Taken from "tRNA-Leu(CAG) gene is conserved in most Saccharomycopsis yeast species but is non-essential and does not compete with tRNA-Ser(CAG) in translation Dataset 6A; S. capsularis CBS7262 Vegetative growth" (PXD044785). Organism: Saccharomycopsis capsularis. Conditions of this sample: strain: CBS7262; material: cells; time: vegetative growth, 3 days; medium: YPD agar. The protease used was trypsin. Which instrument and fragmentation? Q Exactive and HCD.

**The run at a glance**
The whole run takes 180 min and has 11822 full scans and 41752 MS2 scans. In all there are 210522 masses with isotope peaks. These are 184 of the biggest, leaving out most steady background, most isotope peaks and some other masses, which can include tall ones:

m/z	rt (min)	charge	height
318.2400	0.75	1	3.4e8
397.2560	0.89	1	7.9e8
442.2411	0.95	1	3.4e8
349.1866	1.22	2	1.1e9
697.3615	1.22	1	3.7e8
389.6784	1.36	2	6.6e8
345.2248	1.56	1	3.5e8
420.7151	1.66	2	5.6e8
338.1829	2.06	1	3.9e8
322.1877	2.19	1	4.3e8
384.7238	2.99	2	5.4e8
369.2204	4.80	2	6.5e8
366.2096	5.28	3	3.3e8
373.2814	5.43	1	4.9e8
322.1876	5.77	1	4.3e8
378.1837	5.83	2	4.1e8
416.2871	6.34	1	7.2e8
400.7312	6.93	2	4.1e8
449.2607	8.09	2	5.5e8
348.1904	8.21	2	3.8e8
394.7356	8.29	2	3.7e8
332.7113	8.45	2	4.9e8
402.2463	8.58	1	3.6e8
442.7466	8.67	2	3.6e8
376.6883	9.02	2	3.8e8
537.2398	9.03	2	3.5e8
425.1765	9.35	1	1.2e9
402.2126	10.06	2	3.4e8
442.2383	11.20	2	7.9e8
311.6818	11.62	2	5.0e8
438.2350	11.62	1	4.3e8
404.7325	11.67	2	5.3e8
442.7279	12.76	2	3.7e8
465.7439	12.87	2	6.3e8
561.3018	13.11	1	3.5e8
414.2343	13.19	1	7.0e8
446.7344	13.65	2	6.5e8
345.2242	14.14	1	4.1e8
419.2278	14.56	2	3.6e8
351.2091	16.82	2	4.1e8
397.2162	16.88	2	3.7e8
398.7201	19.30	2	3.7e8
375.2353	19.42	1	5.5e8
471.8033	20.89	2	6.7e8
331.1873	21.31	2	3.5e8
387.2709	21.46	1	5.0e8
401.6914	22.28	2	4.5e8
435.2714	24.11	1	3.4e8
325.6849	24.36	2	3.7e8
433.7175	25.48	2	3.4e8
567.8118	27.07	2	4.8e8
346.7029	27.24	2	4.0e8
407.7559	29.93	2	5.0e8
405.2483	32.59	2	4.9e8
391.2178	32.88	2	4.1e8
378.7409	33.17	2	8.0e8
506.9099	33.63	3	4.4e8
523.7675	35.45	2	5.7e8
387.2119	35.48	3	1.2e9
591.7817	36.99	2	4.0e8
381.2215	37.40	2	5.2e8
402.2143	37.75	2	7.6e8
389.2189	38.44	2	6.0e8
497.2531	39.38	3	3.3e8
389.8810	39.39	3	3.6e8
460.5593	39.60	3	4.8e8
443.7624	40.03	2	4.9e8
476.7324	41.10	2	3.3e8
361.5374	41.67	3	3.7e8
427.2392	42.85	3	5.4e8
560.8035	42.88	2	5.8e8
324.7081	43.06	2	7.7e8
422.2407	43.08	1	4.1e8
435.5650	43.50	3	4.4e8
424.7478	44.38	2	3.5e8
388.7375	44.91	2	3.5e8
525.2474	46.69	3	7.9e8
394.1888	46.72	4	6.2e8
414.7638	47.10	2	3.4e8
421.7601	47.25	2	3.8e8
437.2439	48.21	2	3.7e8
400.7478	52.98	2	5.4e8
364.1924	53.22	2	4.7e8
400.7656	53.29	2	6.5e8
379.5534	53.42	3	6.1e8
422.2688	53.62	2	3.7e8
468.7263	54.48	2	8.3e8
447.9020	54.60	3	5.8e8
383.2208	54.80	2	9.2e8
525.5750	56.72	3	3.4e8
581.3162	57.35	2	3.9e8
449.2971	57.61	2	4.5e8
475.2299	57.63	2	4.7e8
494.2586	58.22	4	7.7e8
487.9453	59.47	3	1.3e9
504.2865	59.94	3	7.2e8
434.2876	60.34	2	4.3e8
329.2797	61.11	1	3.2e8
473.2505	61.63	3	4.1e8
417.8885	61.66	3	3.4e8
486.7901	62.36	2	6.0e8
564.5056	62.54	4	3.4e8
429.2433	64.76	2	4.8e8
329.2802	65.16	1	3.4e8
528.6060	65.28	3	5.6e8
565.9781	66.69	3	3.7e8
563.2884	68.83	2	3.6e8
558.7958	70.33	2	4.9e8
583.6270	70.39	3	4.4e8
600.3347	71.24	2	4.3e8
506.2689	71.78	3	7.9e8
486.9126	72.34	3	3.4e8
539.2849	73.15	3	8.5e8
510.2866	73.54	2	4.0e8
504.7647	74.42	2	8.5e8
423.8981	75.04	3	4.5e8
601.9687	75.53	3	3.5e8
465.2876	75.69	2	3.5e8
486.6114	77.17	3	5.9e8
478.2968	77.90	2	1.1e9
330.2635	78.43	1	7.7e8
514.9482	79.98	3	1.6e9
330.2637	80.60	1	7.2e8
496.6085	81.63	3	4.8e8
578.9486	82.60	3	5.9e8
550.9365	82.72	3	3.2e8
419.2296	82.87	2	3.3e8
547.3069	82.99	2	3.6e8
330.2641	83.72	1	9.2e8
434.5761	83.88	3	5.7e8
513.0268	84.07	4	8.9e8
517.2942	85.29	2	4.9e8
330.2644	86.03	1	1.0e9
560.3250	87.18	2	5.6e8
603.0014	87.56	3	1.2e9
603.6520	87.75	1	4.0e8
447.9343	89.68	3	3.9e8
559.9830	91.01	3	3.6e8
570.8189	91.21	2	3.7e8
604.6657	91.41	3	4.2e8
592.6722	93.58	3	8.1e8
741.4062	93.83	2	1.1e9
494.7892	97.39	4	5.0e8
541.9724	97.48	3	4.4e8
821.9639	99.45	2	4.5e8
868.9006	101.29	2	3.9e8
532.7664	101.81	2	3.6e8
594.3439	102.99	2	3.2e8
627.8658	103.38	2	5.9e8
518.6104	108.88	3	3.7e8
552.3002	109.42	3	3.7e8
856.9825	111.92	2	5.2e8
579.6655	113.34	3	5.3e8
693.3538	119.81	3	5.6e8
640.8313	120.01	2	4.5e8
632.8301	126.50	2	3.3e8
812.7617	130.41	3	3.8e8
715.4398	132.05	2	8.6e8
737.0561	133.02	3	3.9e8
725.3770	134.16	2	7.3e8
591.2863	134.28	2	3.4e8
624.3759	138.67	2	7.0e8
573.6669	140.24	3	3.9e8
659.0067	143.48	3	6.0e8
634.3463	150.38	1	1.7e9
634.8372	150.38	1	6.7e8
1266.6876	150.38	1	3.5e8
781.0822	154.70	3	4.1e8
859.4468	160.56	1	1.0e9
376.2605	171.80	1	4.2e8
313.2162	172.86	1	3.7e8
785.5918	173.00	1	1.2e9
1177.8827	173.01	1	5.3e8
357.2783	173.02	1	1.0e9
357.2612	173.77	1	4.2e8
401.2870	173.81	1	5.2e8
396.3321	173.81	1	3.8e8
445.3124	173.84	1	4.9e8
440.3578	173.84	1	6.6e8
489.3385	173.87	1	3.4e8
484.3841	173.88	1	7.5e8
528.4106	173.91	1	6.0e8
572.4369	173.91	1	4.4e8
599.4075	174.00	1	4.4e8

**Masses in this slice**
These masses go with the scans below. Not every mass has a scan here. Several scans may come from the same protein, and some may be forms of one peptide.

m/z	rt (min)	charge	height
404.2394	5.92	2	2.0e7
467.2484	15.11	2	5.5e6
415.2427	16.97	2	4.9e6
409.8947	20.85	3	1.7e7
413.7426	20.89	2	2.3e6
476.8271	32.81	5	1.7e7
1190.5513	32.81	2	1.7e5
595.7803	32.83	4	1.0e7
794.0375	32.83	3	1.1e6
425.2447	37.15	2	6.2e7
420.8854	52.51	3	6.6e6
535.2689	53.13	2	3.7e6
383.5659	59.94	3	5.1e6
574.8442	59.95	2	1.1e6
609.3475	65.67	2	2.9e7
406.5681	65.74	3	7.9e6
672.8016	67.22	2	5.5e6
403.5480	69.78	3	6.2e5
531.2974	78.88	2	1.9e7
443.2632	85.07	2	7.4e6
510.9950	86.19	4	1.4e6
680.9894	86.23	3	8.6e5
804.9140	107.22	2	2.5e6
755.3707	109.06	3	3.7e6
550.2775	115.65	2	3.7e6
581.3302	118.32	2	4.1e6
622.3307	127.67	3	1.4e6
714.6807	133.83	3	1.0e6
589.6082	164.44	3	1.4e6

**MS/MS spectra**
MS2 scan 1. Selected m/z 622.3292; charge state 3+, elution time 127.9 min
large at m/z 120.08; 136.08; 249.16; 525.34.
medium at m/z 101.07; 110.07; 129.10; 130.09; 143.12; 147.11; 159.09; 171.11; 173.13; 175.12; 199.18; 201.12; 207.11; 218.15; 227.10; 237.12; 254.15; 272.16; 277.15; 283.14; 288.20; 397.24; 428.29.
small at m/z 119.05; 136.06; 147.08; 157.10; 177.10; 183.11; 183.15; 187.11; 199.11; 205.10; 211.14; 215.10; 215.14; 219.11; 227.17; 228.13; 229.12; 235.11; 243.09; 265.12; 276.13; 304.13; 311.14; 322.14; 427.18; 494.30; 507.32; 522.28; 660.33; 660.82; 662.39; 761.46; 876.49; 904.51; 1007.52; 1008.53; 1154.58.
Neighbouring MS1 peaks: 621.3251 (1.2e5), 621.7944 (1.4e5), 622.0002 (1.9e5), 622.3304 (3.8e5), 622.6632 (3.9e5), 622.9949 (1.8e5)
Assignment: YILGNFFMDVHPPLAK picked at isotope +3 (95%)
From: Dolichyl-phosphate-mannose--protein mannosyltransferase (DASC09_027230, A0AAV5QMK5, Saccharomycopsis crataegensis)
Fragment ions: 147.11 y1 | 218.15 y2 | 428.29 y4 | 525.34 y5 | 662.39 y6 | 761.46 y7 | 876.49 y8 | 1007.52 y9 | 1154.58 y10 | 277.15 b2 | 129.10 y1-H2O | 130.09 y1-NH3 | 201.12 y2-NH3 | 660.33 b11-H2O(2+) | 249.16 a2 | 143.12 int(LG-CO) | 171.11 int(LG) | 183.15 int(PL-CO) | 187.11 int(DV-CO) | 199.18 int(IL-CO) | 211.14 int(PL) | 215.10 int(DV) | 227.17 int(IL) | 110.07 immonium H | 120.08 immonium F | 136.08 immonium Y | 660.82 b11-H2O(2+) M+1 | 1008.53 y9 M+1

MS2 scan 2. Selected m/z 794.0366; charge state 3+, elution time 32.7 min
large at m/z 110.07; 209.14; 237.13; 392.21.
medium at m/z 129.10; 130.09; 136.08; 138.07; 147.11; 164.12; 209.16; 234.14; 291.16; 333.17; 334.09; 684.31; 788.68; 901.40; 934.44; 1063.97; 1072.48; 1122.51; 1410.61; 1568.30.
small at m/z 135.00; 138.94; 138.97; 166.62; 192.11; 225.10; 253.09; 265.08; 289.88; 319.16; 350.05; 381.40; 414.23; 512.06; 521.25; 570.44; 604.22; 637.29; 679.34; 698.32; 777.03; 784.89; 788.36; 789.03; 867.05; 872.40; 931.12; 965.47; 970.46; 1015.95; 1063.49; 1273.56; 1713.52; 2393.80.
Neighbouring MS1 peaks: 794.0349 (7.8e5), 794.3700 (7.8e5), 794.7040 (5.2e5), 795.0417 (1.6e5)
Assignment: HVNTQGGYLHSHDHLYETGSK (99%)
From: Dolichyl-phosphate-mannose--protein mannosyltransferase (DASC09_027230, A0AAV5QMK5, Saccharomycopsis crataegensis)
Fragment ions: 147.11 y1 | 234.14 y2 | 291.16 y3 | 392.21 y4 | 521.25 y5 | 684.31 y6 | 934.44 y8 | 1273.56 y11 | 637.29 y11(2+) | 1410.61 y12 | 872.40 y15(2+) | 1072.48 y19(2+) | 237.13 b2 | 319.16 b6(2+) | 970.46 b9 | 129.10 y1-H2O | 130.09 y1-NH3 | 1063.49 y19-H2O(2+) | 1063.97 y19-NH3(2+) | 333.17 b3-H2O | 209.14 a2 | 788.36 p-NH3(3+) | 225.10 int(HS) | 253.09 int(HD) | 110.07 immonium H | 136.08 immonium Y

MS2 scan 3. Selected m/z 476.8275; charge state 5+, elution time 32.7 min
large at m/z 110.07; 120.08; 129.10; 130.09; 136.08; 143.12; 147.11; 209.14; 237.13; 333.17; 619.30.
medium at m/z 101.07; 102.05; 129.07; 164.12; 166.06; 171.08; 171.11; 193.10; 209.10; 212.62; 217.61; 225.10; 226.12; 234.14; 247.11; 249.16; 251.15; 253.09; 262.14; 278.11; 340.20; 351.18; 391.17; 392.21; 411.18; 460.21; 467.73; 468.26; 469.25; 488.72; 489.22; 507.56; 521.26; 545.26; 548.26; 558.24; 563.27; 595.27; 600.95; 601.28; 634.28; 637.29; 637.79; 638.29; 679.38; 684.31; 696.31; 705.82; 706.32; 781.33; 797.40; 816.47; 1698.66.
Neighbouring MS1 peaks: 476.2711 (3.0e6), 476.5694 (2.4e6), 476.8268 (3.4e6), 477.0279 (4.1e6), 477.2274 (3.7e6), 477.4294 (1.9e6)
The same neutral mass as scan 2, in a different charge state and at about the same time. Recurring here: scan 2's b2, y1, y2, y4, y5, y6 and y11(2+).
Assignment: HVNTQGGYLHSHDHLYETGSK (99%)
From: Dolichyl-phosphate-mannose--protein mannosyltransferase (DASC09_027230, A0AAV5QMK5, Saccharomycopsis crataegensis)
Fragment ions: 147.11 y1 | 234.14 y2 | 392.21 y4 | 521.26 y5 | 684.31 y6 | 797.40 y7 | 467.73 y8(2+) | 637.29 y11(2+) | 705.82 y12(2+) | 600.95 y16(3+) | 237.13 b2 | 351.18 b3 | 129.10 y1-H2O | 130.09 y1-NH3 | 333.17 b3-H2O | 217.61 b4-H2O(2+) | 619.30 b6-H2O | 545.26 b10-H2O(2+) | 209.14 a2 | 225.10 int(HS) | 251.15 int(LH) | 253.09 int(HD) | 278.11 int(GGY) | 101.07 immonium Q | 102.05 immonium E | 110.07 immonium H | 136.08 immonium Y | 601.28 y16(3+) M+1 | 637.79 y11(2+) M+1 | 638.29 y11(2+) M+2 | 706.32 y12(2+) M+1

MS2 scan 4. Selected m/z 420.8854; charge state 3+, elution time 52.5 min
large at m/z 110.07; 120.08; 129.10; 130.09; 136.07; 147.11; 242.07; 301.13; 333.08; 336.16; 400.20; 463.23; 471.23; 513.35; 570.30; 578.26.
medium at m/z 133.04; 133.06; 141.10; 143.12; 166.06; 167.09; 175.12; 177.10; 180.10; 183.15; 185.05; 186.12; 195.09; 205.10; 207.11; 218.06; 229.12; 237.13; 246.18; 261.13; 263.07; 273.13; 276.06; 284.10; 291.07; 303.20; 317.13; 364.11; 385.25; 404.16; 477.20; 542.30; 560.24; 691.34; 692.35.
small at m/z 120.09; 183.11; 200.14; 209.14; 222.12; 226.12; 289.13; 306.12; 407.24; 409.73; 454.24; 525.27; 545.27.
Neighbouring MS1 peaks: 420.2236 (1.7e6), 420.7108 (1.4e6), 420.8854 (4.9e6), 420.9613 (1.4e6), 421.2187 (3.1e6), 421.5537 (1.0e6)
Assignment: YHVAVIDC[+57.0215]GVK (99%)
From: Carbamoyl phosphate synthase arginine-specific small chain (DASC09_001260, A0AAV5QDS2, Saccharomycopsis crataegensis)
Fragment ions: 147.11 y1 | 246.18 y2 | 303.20 y3 | 463.23 y4 | 578.26 y5 | 691.34 y6 | 301.13 b2 | 400.20 b3 | 471.23 b4 | 570.30 b5 | 129.10 y1-H2O | 130.09 y1-NH3 | 560.24 y5-H2O | 273.13 a2 | 542.30 a5 | 209.14 int(HV-CO) | 218.06 int(C[+57.0215]G) | 229.12 int(ID) | 237.13 int(HV) | 276.06 int(DC[+57.0215]) | 317.13 int(C[+57.0215]GV) | 333.08 int(DC[+57.0215]G) | 407.24 int(HVAV) | 110.07 immonium H | 133.04 immonium C(cam) | 136.07 immonium Y

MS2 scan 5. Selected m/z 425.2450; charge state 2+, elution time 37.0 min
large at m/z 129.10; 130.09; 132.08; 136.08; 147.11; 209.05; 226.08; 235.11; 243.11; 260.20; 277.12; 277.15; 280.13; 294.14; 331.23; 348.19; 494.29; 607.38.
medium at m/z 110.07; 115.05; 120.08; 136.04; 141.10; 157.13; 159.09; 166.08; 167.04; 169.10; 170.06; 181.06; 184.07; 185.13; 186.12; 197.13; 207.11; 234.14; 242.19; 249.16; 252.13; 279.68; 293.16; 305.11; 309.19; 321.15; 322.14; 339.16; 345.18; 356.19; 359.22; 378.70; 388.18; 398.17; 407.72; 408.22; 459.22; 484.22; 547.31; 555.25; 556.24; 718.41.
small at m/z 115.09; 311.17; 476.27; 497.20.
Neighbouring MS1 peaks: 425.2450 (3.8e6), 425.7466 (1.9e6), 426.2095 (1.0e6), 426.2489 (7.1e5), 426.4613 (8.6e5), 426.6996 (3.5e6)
Assignment: NQIYAIK (99%)
From: 13 kDa ribonucleoprotein-associated protein (DASC09_049370, A0AAV5QT84, Saccharomycopsis crataegensis)
Fragment ions: 147.11 y1 | 260.20 y2 | 331.23 y3 | 494.29 y4 | 607.38 y5 | 243.11 b2 | 356.19 b3 | 129.10 y1-H2O | 130.09 y1-NH3 | 242.19 y2-H2O | 718.41 y6-NH3 | 226.08 b2-NH3 | 339.16 b3-NH3 | 157.13 int(AI-CO) | 185.13 int(AI) | 207.11 int(YA-CO) | 235.11 int(YA) | 249.16 int(IY-CO) | 277.15 int(IY) | 348.19 int(IYA) | 136.08 immonium Y

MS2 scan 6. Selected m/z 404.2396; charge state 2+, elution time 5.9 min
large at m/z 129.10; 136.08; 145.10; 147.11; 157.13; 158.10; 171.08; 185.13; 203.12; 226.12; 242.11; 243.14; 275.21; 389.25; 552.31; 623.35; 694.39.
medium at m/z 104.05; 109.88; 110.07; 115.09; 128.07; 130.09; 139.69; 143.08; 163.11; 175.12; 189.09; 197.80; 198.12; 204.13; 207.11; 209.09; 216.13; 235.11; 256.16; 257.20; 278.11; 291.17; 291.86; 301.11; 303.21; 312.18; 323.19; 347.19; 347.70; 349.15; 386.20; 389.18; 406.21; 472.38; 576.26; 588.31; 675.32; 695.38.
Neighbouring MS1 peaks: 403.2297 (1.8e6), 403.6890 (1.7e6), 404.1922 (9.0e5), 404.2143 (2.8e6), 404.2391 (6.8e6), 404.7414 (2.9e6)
Assignment: LAAYNKK (99%)
From: Histone H2B (DASC09_058670, A0AAV5QUR4, Saccharomycopsis crataegensis)
Fragment ions: 147.11 y1 | 275.21 y2 | 389.25 y3 | 552.31 y4 | 623.35 y5 | 312.18 y5(2+) | 694.39 y6 | 347.70 y6(2+) | 185.13 b2 | 256.16 b3 | 129.10 y1-H2O | 130.09 y1-NH3 | 257.20 y2-H2O | 157.13 a2 | 115.09 int(AA-CO) | 143.08 int(AA) | 207.11 int(AY-CO) | 235.11 int(AY) | 243.14 int(NK) | 278.11 int(YN) | 349.15 int(AYN) | 406.21 int(YNK) | 136.08 immonium Y

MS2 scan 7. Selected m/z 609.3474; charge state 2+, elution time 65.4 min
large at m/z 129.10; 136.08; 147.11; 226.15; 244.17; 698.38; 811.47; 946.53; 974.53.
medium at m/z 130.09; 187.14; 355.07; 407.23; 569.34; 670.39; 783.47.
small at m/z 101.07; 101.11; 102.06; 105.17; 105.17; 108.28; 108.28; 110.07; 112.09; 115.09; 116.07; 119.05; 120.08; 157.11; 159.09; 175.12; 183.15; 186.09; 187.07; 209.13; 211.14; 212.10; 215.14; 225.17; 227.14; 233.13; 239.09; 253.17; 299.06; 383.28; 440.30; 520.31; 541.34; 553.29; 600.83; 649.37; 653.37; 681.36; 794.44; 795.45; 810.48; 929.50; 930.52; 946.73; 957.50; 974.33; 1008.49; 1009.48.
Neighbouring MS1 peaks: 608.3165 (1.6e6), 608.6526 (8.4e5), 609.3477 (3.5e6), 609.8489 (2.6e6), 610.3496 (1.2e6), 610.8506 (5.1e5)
Assignment: RLLGEELYPK (99%)
From: Polyadenylate-binding protein (DASC09_002680, A0AAV5QDP0, Saccharomycopsis crataegensis)
Fragment ions: 147.11 y1 | 244.17 y2 | 407.23 y3 | 520.31 y4 | 383.28 b3 | 440.30 b4 | 569.34 b5 | 698.38 b6 | 811.47 b7 | 974.53 b8 | 129.10 y1-H2O | 130.09 y1-NH3 | 226.15 y2-H2O | 227.14 y2-NH3 | 253.17 b2-NH3 | 681.36 b6-NH3 | 794.44 b7-NH3 | 957.50 b8-NH3 | 541.34 a5 | 670.39 a6 | 783.47 a7 | 946.53 a8 | 600.83 p-NH3(2+) | 187.07 int(GE) | 101.11 immonium K | 102.06 immonium E | 112.09 immonium R-NH3 | 136.08 immonium Y

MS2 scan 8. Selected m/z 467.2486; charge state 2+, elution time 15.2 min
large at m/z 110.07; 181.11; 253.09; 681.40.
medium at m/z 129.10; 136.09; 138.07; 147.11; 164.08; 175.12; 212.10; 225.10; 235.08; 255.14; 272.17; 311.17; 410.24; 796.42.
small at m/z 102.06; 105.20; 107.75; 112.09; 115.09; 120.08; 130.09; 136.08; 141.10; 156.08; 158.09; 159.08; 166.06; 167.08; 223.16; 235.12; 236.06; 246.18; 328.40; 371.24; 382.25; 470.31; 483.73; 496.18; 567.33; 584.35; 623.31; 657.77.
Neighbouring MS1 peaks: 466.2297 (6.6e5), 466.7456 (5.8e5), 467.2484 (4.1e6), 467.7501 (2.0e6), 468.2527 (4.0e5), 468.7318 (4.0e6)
Assignment: HDPNVVPR (99%)
From: Chorismate synthase (DASC09_001790, A0AAV5QDU5, Saccharomycopsis crataegensis)
Fragment ions: 175.12 y1 | 272.17 y2 | 371.24 y3 | 470.31 y4 | 584.35 y5 | 681.40 y6 | 796.42 y7 | 253.09 b2 | 158.09 y1-NH3 | 255.14 y2-NH3 | 567.33 y5-NH3 | 235.08 b2-H2O | 225.10 a2 | 212.10 int(PN) | 311.17 int(PNV) | 410.24 int(PNVV) | 110.07 immonium H | 112.09 immonium R-NH3

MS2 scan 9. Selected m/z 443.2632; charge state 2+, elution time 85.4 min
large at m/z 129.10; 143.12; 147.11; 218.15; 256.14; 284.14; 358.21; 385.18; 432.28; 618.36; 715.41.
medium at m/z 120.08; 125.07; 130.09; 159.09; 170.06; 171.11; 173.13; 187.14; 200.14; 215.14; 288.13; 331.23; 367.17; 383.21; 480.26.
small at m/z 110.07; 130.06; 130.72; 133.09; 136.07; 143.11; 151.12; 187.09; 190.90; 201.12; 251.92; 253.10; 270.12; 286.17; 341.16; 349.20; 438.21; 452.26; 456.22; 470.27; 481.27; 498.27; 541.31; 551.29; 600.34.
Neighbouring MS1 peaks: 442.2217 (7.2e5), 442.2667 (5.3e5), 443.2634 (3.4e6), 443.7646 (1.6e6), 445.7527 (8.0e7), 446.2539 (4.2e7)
Assignment: GLPWTIAK (99%)
From: Fmp41 protein (DASC09_052270, A0AAV5QSP1, Saccharomycopsis crataegensis)
Fragment ions: 147.11 y1 | 218.15 y2 | 331.23 y3 | 432.28 y4 | 618.36 y5 | 715.41 y6 | 358.21 y6(2+) | 171.11 b2 | 129.10 y1-H2O | 130.09 y1-NH3 | 200.14 y2-H2O | 201.12 y2-NH3 | 349.20 y6-H2O(2+) | 143.12 a2 | 187.14 int(TI-CO) | 215.14 int(TI) | 256.14 int(PW-CO) | 270.12 int(WT-H2O) | 284.14 int(PW) | 286.17 int(TIA) | 288.13 int(WT) | 367.17 int(PWT-H2O) | 385.18 int(PWT) | 498.27 int(LPWT) | 159.09 immonium W

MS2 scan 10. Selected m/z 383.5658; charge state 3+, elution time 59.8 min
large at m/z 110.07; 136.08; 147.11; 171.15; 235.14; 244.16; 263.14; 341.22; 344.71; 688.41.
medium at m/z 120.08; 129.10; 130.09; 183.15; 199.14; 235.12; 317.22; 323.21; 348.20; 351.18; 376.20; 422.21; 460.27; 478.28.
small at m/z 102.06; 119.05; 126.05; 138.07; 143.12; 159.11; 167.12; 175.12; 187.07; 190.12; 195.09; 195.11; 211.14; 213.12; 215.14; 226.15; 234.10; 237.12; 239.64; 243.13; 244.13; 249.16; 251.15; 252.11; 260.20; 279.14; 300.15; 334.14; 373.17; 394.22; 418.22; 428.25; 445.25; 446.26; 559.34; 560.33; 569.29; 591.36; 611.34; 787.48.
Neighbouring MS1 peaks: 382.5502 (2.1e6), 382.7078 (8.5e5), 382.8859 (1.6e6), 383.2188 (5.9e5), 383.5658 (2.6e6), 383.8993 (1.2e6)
Assignment: VVYVPLHPPK (99%)
From: Kynurenine--oxoglutarate transaminase (DASC09_026530, A0AAV5QKE3, Saccharomycopsis crataegensis)
Fragment ions: 147.11 y1 | 244.16 y2 | 341.22 y3 | 478.28 y4 | 239.64 y4(2+) | 591.36 y5 | 688.41 y6 | 344.71 y6(2+) | 787.48 y7 | 199.14 b2 | 129.10 y1-H2O | 130.09 y1-NH3 | 226.15 y2-H2O | 460.27 y4-H2O | 171.15 a2 | 167.12 int(PP-CO) | 183.15 int(PL-CO) | 195.11 int(PP) | 211.14 int(PL) | 235.12 int(HP) | 235.14 int(VY-CO) | 251.15 int(LH) | 263.14 int(VY) | 348.20 int(PLH) | 445.25 int(PLHP) | 110.07 immonium H | 136.08 immonium Y

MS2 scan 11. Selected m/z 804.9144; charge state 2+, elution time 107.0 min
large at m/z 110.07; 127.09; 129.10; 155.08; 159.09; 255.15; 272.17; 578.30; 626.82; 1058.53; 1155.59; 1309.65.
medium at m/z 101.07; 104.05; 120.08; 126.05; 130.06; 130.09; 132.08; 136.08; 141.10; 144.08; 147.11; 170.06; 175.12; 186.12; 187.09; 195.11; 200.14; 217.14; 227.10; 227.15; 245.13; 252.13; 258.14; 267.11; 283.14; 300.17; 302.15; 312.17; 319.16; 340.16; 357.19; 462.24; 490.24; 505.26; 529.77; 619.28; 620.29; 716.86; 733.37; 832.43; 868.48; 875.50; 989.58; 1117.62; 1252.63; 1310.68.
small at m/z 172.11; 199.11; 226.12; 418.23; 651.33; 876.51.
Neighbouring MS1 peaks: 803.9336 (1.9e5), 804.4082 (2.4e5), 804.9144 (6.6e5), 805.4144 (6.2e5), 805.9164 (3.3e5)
Assignment: none found

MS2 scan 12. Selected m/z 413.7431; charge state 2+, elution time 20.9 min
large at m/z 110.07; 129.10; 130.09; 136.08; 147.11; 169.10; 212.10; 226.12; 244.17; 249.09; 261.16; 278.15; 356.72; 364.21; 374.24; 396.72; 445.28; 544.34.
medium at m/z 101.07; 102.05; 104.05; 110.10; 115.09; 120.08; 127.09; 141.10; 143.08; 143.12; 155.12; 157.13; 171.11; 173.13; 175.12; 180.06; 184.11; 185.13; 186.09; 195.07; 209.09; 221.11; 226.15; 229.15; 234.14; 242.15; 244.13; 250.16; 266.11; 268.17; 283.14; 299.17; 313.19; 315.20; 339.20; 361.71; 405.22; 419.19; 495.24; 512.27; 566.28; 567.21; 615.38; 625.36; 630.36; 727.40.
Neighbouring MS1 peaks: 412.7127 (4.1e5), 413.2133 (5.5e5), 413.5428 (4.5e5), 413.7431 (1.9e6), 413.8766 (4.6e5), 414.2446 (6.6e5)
Assignment: NPAVAINK (99%)
From: Glucosidase II subunit alpha (DASC09_049360, A0AAV5QSW3, Saccharomycopsis crataegensis)
Fragment ions: 147.11 y1 | 261.16 y2 | 374.24 y3 | 445.28 y4 | 544.34 y5 | 615.38 y6 | 356.72 y7(2+) | 212.10 b2 | 283.14 b3 | 129.10 y1-H2O | 130.09 y1-NH3 | 244.13 y2-NH3 | 195.07 b2-NH3 | 266.11 b3-NH3 | 184.11 a2 | 242.15 int(AVA) | 268.17 int(PAV) | 299.17 int(AIN) | 339.20 int(PAVA)

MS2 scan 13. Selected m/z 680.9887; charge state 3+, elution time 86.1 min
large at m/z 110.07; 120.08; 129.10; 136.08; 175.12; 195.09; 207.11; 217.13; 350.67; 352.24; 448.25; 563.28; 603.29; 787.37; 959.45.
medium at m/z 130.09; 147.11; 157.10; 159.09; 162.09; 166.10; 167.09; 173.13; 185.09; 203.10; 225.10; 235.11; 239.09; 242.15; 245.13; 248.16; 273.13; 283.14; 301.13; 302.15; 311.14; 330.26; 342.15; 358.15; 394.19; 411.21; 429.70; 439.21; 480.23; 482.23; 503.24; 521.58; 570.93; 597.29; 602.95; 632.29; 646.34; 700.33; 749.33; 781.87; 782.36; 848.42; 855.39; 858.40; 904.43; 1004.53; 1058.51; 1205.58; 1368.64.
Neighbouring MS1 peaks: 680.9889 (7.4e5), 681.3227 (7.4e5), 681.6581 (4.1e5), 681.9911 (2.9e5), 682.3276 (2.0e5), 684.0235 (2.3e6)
Assignment: FSPFGHYFVTASHDTTAR (99%)
From: Chromatin modification protein (DASC09_035680, A0AAV5QMY1, Saccharomycopsis crataegensis)
Fragment ions: 175.12 y1 | 448.25 y4 | 563.28 y5 | 700.33 y6 | 350.67 y6(2+) | 787.37 y7 | 394.19 y7(2+) | 858.40 y8 | 429.70 y8(2+) | 959.45 y9 | 480.23 y9(2+) | 1058.51 y10 | 1205.58 y11 | 603.29 y11(2+) | 1368.64 y12 | 781.87 y14(2+) | 855.39 y15(2+) | 602.95 y16(3+) | 235.11 b2 | 273.13 y5-H2O(2+) | 342.15 y6-NH3(2+) | 207.11 a2 | 157.10 int(SP-CO) | 167.09 int(GH-CO) | 185.09 int(SP) | 195.09 int(GH) | 203.10 int(TT) | 217.13 int(PF-CO) | 225.10 int(SH) | 245.13 int(PF) | 283.14 int(YF-CO) | 301.13 int(HY) | 311.14 int(YF) | 358.15 int(GHY) | 749.33 int(PFGHYF) | 110.07 immonium H | 120.08 immonium F | 136.08 immonium Y

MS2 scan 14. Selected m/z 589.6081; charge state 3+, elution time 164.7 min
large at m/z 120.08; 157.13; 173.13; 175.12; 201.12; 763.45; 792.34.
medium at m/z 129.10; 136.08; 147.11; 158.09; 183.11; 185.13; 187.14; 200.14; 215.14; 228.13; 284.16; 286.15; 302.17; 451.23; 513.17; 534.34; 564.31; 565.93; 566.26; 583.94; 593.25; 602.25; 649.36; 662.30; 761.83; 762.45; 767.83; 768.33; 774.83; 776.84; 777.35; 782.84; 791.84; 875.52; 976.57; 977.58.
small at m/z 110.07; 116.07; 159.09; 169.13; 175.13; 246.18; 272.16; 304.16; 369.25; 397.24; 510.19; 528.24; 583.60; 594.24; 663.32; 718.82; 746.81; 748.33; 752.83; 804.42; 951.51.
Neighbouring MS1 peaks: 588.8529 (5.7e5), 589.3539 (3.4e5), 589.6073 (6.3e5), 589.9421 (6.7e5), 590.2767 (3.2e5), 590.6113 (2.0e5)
Assignment: AISIMNSFVSDIFER, carrying a calcium ion in place of two protons (+37.947 Da) at an undetermined site (40%)
From: Histone H2B (DASC09_058670, A0AAV5QUR4, Saccharomycopsis crataegensis), if the peptide is right
Fragment ions: 175.12 y1 | 304.16 y2 | 451.23 y3 | 564.31 y4 | 748.33 y12(2+) | 791.84 y13(2+) | 565.93 y14(3+) | 185.13 b2 | 272.16 b3 | 158.09 y1-NH3 | 286.15 y2-H2O | 782.84 y13-H2O(2+) | 157.13 a2 | 583.60 p-H2O(3+) | 583.94 p-NH3(3+) | 120.08 immonium F | 792.34 y13(2+) M+1

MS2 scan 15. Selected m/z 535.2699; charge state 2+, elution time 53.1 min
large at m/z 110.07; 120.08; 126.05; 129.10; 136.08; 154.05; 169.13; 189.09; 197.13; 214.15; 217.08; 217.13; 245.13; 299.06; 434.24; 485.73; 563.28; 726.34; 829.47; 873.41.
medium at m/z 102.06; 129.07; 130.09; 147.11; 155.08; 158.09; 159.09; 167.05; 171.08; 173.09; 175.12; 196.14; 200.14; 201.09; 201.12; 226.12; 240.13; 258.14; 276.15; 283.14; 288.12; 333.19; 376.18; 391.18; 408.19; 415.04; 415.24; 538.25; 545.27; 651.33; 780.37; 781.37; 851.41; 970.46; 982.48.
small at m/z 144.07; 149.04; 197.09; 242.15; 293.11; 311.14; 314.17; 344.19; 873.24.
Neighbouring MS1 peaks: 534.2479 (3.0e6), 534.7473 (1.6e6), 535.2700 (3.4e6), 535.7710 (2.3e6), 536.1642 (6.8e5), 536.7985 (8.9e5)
Assignment: VPFYETSAR (99%)
From: Ras-related protein RSR1 (DASC09_011720, A0AAV5QGU7, Saccharomycopsis crataegensis)
Fragment ions: 175.12 y1 | 333.19 y3 | 434.24 y4 | 563.28 y5 | 726.34 y6 | 873.41 y7 | 970.46 y8 | 485.73 y8(2+) | 197.13 b2 | 344.19 b3 | 158.09 y1-NH3 | 545.27 y5-H2O | 169.13 a2 | 171.08 int(TS-H2O) | 189.09 int(TS) | 217.13 int(PF-CO) | 245.13 int(PF) | 283.14 int(FY-CO) | 293.11 int(YE) | 311.14 int(FY) | 408.19 int(PFY) | 102.06 immonium E | 120.08 immonium F | 136.08 immonium Y

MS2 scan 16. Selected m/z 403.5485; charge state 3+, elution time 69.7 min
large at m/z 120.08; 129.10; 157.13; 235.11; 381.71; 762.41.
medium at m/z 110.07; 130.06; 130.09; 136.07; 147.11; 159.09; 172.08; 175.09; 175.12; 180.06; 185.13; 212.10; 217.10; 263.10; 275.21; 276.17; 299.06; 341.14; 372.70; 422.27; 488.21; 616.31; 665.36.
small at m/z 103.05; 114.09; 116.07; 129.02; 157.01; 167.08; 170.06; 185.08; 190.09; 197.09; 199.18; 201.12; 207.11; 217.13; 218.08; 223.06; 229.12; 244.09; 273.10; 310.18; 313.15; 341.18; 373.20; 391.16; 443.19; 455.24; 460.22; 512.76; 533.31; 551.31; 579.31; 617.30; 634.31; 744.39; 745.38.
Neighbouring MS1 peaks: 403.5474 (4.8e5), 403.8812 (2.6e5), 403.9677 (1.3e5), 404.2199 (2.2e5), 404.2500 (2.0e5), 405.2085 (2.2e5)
Assignment: AIDFPNEFKK (99%)
From: Vacuolar protein sorting-associated protein 29 (DASC09_038910, A0AAV5QPC5, Saccharomycopsis crataegensis)
Fragment ions: 147.11 y1 | 275.21 y2 | 422.27 y3 | 551.31 y4 | 665.36 y5 | 762.41 y6 | 381.71 y6(2+) | 455.24 y7(2+) | 512.76 y8(2+) | 185.13 b2 | 129.10 y1-H2O | 130.09 y1-NH3 | 533.31 y4-H2O | 745.38 y6-NH3 | 372.70 y6-H2O(2+) | 373.20 y6-NH3(2+) | 157.13 a2 | 201.12 int(ID-CO) | 212.10 int(PN) | 229.12 int(ID) | 235.11 int(DF-CO) | 244.09 int(NE) | 263.10 int(DF) | 276.17 int(FK) | 341.14 int(PNE) | 391.16 int(NEF) | 488.21 int(FPNE) | 616.31 int(PNEFK) | 120.08 immonium F

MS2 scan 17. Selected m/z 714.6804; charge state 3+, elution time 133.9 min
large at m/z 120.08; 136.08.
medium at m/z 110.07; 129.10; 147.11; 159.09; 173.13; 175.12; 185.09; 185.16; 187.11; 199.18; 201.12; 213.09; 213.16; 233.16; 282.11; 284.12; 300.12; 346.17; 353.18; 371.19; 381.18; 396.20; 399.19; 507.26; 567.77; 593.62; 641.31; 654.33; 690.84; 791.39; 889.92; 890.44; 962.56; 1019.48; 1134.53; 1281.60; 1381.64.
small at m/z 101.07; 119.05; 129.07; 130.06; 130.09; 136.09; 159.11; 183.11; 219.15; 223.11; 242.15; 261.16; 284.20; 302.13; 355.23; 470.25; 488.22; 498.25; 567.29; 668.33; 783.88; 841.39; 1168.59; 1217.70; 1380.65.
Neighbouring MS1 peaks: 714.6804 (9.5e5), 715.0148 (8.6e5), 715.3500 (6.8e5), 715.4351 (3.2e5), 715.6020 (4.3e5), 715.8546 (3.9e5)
Assignment: LSYPDSVVFDEVHFGGFAR (99%)
From: Dolichyl-phosphate-mannose--protein mannosyltransferase (DASC09_027230, A0AAV5QMK5, Saccharomycopsis crataegensis)
Fragment ions: 175.12 y1 | 507.26 y5 | 654.33 y6 | 791.39 y7 | 396.20 y7(2+) | 1134.53 y10 | 567.77 y10(2+) | 1281.60 y11 | 641.31 y11(2+) | 1380.65 y12 | 690.84 y12(2+) | 783.88 y14(2+) | 841.39 y15(2+) | 889.92 y16(2+) | 593.62 y16(3+) | 201.12 b2 | 183.11 b2-H2O | 346.17 b3-H2O | 173.13 a2 | 159.11 int(SV-CO) | 185.09 int(PD-CO) | 187.11 int(SV) | 213.09 int(PD) | 282.11 int(PDS-H2O) | 284.12 int(DSV-H2O) | 300.12 int(PDS) | 302.13 int(DSV) | 399.19 int(PDSV) | 498.25 int(PDSVV) | 110.07 immonium H | 120.08 immonium F | 136.08 immonium Y

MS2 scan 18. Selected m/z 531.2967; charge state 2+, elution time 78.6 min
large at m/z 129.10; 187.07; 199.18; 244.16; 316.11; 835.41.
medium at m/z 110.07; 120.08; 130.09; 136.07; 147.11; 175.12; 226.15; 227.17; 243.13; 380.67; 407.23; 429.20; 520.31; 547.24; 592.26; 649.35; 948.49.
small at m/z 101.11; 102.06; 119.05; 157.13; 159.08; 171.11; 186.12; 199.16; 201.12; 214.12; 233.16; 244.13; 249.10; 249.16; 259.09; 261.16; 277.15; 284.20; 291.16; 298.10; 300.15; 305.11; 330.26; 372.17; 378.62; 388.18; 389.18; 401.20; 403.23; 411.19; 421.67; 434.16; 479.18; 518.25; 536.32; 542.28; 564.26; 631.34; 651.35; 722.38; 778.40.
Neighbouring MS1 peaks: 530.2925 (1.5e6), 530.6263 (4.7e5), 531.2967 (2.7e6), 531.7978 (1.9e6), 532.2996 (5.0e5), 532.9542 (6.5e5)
Against scan 7, the neutral mass is about 156.10 Da lighter. Recurring here: scan 7's y1, y2, y3 and y4. Moved by the same mass: scan 7's b3 to 227.17 (b2 here), b4 to 284.20 (b3 here), b6 to 542.28 (b5 here).
Assignment: LLGEELYPK (99%)
From: Polyadenylate-binding protein (DASC09_002680, A0AAV5QDP0, Saccharomycopsis crataegensis)
Fragment ions: 147.11 y1 | 244.16 y2 | 407.23 y3 | 520.31 y4 | 649.35 y5 | 778.40 y6 | 835.41 y7 | 948.49 y8 | 227.17 b2 | 284.20 b3 | 542.28 b5 | 129.10 y1-H2O | 130.09 y1-NH3 | 226.15 y2-H2O | 631.34 y5-H2O | 199.18 a2 | 159.08 int(GE-CO) | 171.11 int(LG) | 187.07 int(GE) | 243.13 int(EL) | 249.16 int(LY-CO) | 259.09 int(EE) | 277.15 int(LY) | 298.10 int(GEE-H2O) | 300.15 int(LGE) | 316.11 int(GEE) | 372.17 int(EEL) | 429.20 int(LGEE) | 101.11 immonium K | 102.06 immonium E | 136.07 immonium Y

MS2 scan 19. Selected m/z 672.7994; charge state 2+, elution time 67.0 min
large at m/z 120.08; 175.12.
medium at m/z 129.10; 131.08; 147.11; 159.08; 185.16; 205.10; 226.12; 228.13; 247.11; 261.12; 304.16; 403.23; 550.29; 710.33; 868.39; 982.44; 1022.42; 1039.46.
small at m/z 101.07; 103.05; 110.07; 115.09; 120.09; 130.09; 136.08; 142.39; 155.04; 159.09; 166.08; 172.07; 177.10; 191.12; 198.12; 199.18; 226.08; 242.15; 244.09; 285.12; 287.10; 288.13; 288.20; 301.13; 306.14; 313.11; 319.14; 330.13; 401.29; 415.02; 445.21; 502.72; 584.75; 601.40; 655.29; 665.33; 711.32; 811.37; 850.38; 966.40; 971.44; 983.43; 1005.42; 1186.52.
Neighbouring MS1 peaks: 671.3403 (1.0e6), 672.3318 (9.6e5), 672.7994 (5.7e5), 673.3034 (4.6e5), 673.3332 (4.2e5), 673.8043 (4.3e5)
Assignment: SAFGNGTC[+57.0215]FVER (99%)
From: Pyruvate carboxylase (DASC09_051060, A0AAV5QSU1, Saccharomycopsis crataegensis)
Fragment ions: 175.12 y1 | 304.16 y2 | 403.23 y3 | 550.29 y4 | 710.33 y5 | 811.37 y6 | 868.39 y7 | 982.44 y8 | 1039.46 y9 | 1186.52 y10 | 159.08 b2 | 306.14 b3 | 850.38 y7-H2O | 1022.42 y9-NH3 | 288.13 b3-H2O | 131.08 a2 | 172.07 int(GN) | 177.10 int(FG-CO) | 205.10 int(FG) | 319.14 int(FGN) | 120.08 immonium F

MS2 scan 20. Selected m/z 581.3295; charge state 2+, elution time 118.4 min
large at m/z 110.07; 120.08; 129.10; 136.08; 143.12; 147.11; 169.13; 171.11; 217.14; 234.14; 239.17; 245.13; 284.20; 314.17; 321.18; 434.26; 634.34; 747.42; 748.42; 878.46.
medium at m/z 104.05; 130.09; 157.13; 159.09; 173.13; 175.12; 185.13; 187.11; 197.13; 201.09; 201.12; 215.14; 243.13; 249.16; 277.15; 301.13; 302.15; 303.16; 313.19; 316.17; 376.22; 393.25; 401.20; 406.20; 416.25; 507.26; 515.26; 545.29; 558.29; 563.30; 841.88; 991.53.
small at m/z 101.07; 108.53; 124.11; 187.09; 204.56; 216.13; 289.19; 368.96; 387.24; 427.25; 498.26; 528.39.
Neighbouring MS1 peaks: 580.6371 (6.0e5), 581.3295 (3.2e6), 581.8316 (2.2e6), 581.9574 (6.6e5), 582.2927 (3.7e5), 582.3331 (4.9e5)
Assignment: GLLMLAQ[+0.9840]LSSK (99%)
From: Orotidine 5'-phosphate decarboxylase (DASC09_045300, A0AAV5QSD7, Saccharomycopsis crataegensis)
Fragment ions: 147.11 y1 | 234.14 y2 | 321.18 y3 | 434.26 y4 | 563.30 y5 | 634.34 y6 | 747.42 y7 | 878.46 y8 | 171.11 b2 | 284.20 b3 | 129.10 y1-H2O | 130.09 y1-NH3 | 216.13 y2-H2O | 303.16 y3-H2O | 416.25 y4-H2O | 545.29 y5-H2O | 143.12 a2 | 157.13 int(LA-CO) | 173.13 int(LS-CO) | 185.13 int(LA) | 201.09 int(AQ[+0.9840]) | 201.12 int(LS) | 215.14 int(Q[+0.9840]L-CO) | 217.14 int(LM-CO) | 243.13 int(Q[+0.9840]L) | 245.13 int(LM) | 314.17 int(LAQ[+0.9840]) | 316.17 int(MLA) | 427.25 int(LAQ[+0.9840]L) | 104.05 immonium M

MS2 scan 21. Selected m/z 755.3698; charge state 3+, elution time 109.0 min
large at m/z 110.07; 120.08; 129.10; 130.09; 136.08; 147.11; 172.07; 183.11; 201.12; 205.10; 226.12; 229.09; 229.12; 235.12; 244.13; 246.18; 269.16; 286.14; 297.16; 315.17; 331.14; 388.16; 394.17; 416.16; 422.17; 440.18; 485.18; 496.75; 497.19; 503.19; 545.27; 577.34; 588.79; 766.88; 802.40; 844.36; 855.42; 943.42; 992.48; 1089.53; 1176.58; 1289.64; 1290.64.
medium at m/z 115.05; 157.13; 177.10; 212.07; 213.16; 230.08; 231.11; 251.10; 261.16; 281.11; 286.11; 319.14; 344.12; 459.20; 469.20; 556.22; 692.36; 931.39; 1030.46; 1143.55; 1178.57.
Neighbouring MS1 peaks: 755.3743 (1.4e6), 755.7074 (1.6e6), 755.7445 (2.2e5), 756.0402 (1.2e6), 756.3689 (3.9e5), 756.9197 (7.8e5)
Assignment: LDGGNGFAGSVISPHYDSMLVK (99%)
From: Pyruvate carboxylase (DASC09_051060, A0AAV5QSU1, Saccharomycopsis crataegensis)
Fragment ions: 147.11 y1 | 246.18 y2 | 577.34 y5 | 692.36 y6 | 855.42 y7 | 992.48 y8 | 496.75 y8(2+) | 1089.53 y9 | 545.27 y9(2+) | 1176.58 y10 | 588.79 y10(2+) | 1289.64 y11 | 766.88 y14(2+) | 802.40 y15(2+) | 229.12 b2 | 286.14 b3 | 129.10 y1-H2O | 130.09 y1-NH3 | 440.18 b5-NH3 | 497.19 b6-NH3 | 201.12 a2 | 115.05 int(GG) | 172.07 int(GN) | 177.10 int(GF-CO) | 205.10 int(GF) | 213.16 int(VI) | 226.12 int(GSV-H2O) | 229.09 int(GGN) | 230.08 int(DGG) | 235.12 int(PH) | 244.13 int(GSV) | 286.11 int(GGNG) | 315.17 int(AGSV) | 319.14 int(NGF) | 344.12 int(DGGN) | 416.16 int(HYD) | 503.19 int(HYDS) | 110.07 immonium H | 120.08 immonium F | 136.08 immonium Y | 1290.64 y11 M+1

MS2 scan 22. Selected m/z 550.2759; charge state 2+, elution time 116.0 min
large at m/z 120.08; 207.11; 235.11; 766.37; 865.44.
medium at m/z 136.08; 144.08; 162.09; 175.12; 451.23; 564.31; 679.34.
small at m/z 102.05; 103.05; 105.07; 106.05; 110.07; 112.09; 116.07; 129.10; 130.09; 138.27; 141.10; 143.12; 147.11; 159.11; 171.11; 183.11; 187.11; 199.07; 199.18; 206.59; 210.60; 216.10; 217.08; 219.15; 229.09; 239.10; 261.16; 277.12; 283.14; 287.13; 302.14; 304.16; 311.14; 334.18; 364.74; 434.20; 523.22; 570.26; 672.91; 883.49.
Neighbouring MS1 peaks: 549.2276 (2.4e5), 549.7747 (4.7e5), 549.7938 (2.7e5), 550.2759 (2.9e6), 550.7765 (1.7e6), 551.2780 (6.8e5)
Assignment: SFVSDIFER (99%)
From: Histone H2B (DASC09_058670, A0AAV5QUR4, Saccharomycopsis crataegensis)
Fragment ions: 175.12 y1 | 304.16 y2 | 451.23 y3 | 564.31 y4 | 679.34 y5 | 766.37 y6 | 865.44 y7 | 235.11 b2 | 334.18 b3 | 287.13 y2-NH3 | 434.20 y3-NH3 | 207.11 a2 | 159.11 int(VS-CO) | 187.11 int(VS) | 261.16 int(IF) | 277.12 int(FE) | 302.14 int(VSD) | 102.05 immonium E | 112.09 immonium R-NH3 | 120.08 immonium F

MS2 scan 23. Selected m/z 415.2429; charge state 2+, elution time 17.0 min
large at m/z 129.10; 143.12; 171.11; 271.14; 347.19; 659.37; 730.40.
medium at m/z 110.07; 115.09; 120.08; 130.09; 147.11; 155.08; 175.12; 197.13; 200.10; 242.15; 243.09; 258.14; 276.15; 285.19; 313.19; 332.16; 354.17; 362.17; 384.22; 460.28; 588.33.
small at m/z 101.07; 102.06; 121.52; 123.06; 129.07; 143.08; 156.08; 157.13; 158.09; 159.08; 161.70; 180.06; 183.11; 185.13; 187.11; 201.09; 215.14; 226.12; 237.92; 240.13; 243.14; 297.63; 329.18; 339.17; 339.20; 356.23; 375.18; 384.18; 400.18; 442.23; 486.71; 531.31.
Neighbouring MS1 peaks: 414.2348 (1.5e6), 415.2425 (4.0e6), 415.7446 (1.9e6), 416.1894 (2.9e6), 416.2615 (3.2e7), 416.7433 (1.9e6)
Assignment: VAAGAIAEK (99%)
From: Chorismate synthase (DASC09_001790, A0AAV5QDU5, Saccharomycopsis crataegensis)
Fragment ions: 147.11 y1 | 276.15 y2 | 347.19 y3 | 460.28 y4 | 531.31 y5 | 588.33 y6 | 659.37 y7 | 730.40 y8 | 171.11 b2 | 242.15 b3 | 129.10 y1-H2O | 130.09 y1-NH3 | 258.14 y2-H2O | 329.18 y3-H2O | 143.12 a2 | 101.07 int(AG-CO) | 115.09 int(AA-CO) | 129.07 int(AG) | 143.08 int(AA) | 157.13 int(AI-CO) | 185.13 int(AI) | 200.10 int(AAG) | 201.09 int(AE) | 271.14 int(AAGA) | 313.19 int(AGAI) | 102.06 immonium E

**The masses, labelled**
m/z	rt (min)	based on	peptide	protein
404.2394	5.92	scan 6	LAAYNKK	Histone H2B (A0AAV5QUR4)
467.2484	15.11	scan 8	HDPNVVPR	Chorismate synthase (A0AAV5QDU5)
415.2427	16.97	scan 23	VAAGAIAEK	Chorismate synthase (A0AAV5QDU5)
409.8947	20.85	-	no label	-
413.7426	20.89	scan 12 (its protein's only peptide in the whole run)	NPAVAINK	Glucosidase II subunit alpha (A0AAV5QSW3) (rests on one peptide)
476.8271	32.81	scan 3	HVNTQGGYLHSHDHLYETGSK	Dolichyl-phosphate-mannose--protein mannosyltransferase (A0AAV5QMK5)
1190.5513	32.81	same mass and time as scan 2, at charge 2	HVNTQGGYLHSHDHLYETGSK	Dolichyl-phosphate-mannose--protein mannosyltransferase (A0AAV5QMK5)
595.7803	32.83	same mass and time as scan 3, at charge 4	HVNTQGGYLHSHDHLYETGSK	Dolichyl-phosphate-mannose--protein mannosyltransferase (A0AAV5QMK5)
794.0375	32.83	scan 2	HVNTQGGYLHSHDHLYETGSK	Dolichyl-phosphate-mannose--protein mannosyltransferase (A0AAV5QMK5)
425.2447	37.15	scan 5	NQIYAIK	13 kDa ribonucleoprotein-associated protein (A0AAV5QT84)
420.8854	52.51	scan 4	YHVAVIDC[+57.0215]GVK	Carbamoyl phosphate synthase arginine-specific small chain (A0AAV5QDS2)
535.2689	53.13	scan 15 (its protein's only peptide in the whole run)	VPFYETSAR	Ras-related protein RSR1 (A0AAV5QGU7) (rests on one peptide)
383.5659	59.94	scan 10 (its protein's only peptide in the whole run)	VVYVPLHPPK	Kynurenine--oxoglutarate transaminase (A0AAV5QKE3) (rests on one peptide)
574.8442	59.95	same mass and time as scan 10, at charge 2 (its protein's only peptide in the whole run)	VVYVPLHPPK	Kynurenine--oxoglutarate transaminase (A0AAV5QKE3) (rests on one peptide)
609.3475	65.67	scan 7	RLLGEELYPK	Polyadenylate-binding protein (A0AAV5QDP0)
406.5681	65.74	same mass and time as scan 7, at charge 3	RLLGEELYPK	Polyadenylate-binding protein (A0AAV5QDP0)
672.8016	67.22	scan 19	SAFGNGTC[+57.0215]FVER	Pyruvate carboxylase (A0AAV5QSU1)
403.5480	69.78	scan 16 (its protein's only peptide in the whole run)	AIDFPNEFKK	Vacuolar protein sorting-associated protein 29 (A0AAV5QPC5) (rests on one peptide)
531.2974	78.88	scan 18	LLGEELYPK	Polyadenylate-binding protein (A0AAV5QDP0)
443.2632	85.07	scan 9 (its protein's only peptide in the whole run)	GLPWTIAK	Fmp41 protein (A0AAV5QSP1) (rests on one peptide)
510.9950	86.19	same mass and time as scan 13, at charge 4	FSPFGHYFVTASHDTTAR	Chromatin modification protein (A0AAV5QMY1)
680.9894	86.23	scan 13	FSPFGHYFVTASHDTTAR	Chromatin modification protein (A0AAV5QMY1)
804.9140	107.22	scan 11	no label	-
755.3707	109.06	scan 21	LDGGNGFAGSVISPHYDSMLVK	Pyruvate carboxylase (A0AAV5QSU1)
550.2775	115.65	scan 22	SFVSDIFER	Histone H2B (A0AAV5QUR4)
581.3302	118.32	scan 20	GLLMLAQ[+0.9840]LSSK	Orotidine 5'-phosphate decarboxylase (A0AAV5QSD7)
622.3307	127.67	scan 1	YILGNFFMDVHPPLAK picked at isotope +3	Dolichyl-phosphate-mannose--protein mannosyltransferase (A0AAV5QMK5)
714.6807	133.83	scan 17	LSYPDSVVFDEVHFGGFAR	Dolichyl-phosphate-mannose--protein mannosyltransferase (A0AAV5QMK5)
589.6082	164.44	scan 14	AISIMNSFVSDIFER with a calcium ion in place of two protons (+37.947 Da) (unlocalised) (only a guess)	Histone H2B (A0AAV5QUR4), if the peptide is right

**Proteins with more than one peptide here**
- Scans 1, 2, 3 and 17: 3 peptides of Dolichyl-phosphate-mannose--protein mannosyltransferase (DASC09_027230, A0AAV5QMK5, Saccharomycopsis crataegensis). These scans cover residues 85-103, 105-120 and 354-374 of its 835 residues.
- Scans 6 and 22: 2 peptides of Histone H2B (DASC09_058670, A0AAV5QUR4, Saccharomycopsis crataegensis). These scans cover residues 70-78 and 86-92 of its 130 residues. Scan 14 may belong here too.
- Scans 7 and 18: 2 peptides of Polyadenylate-binding protein (DASC09_002680, A0AAV5QDP0, Saccharomycopsis crataegensis). These scans cover residues 564-573 of its 646 residues.
- Scans 8 and 23: 2 peptides of Chorismate synthase (DASC09_001790, A0AAV5QDU5, Saccharomycopsis crataegensis). These scans cover residues 133-141 and 338-345 of its 376 residues.
- Scans 19 and 21: 2 peptides of Pyruvate carboxylase (DASC09_051060, A0AAV5QSU1, Saccharomycopsis crataegensis). These scans cover residues 212-223 and 393-414 of its 1177 residues.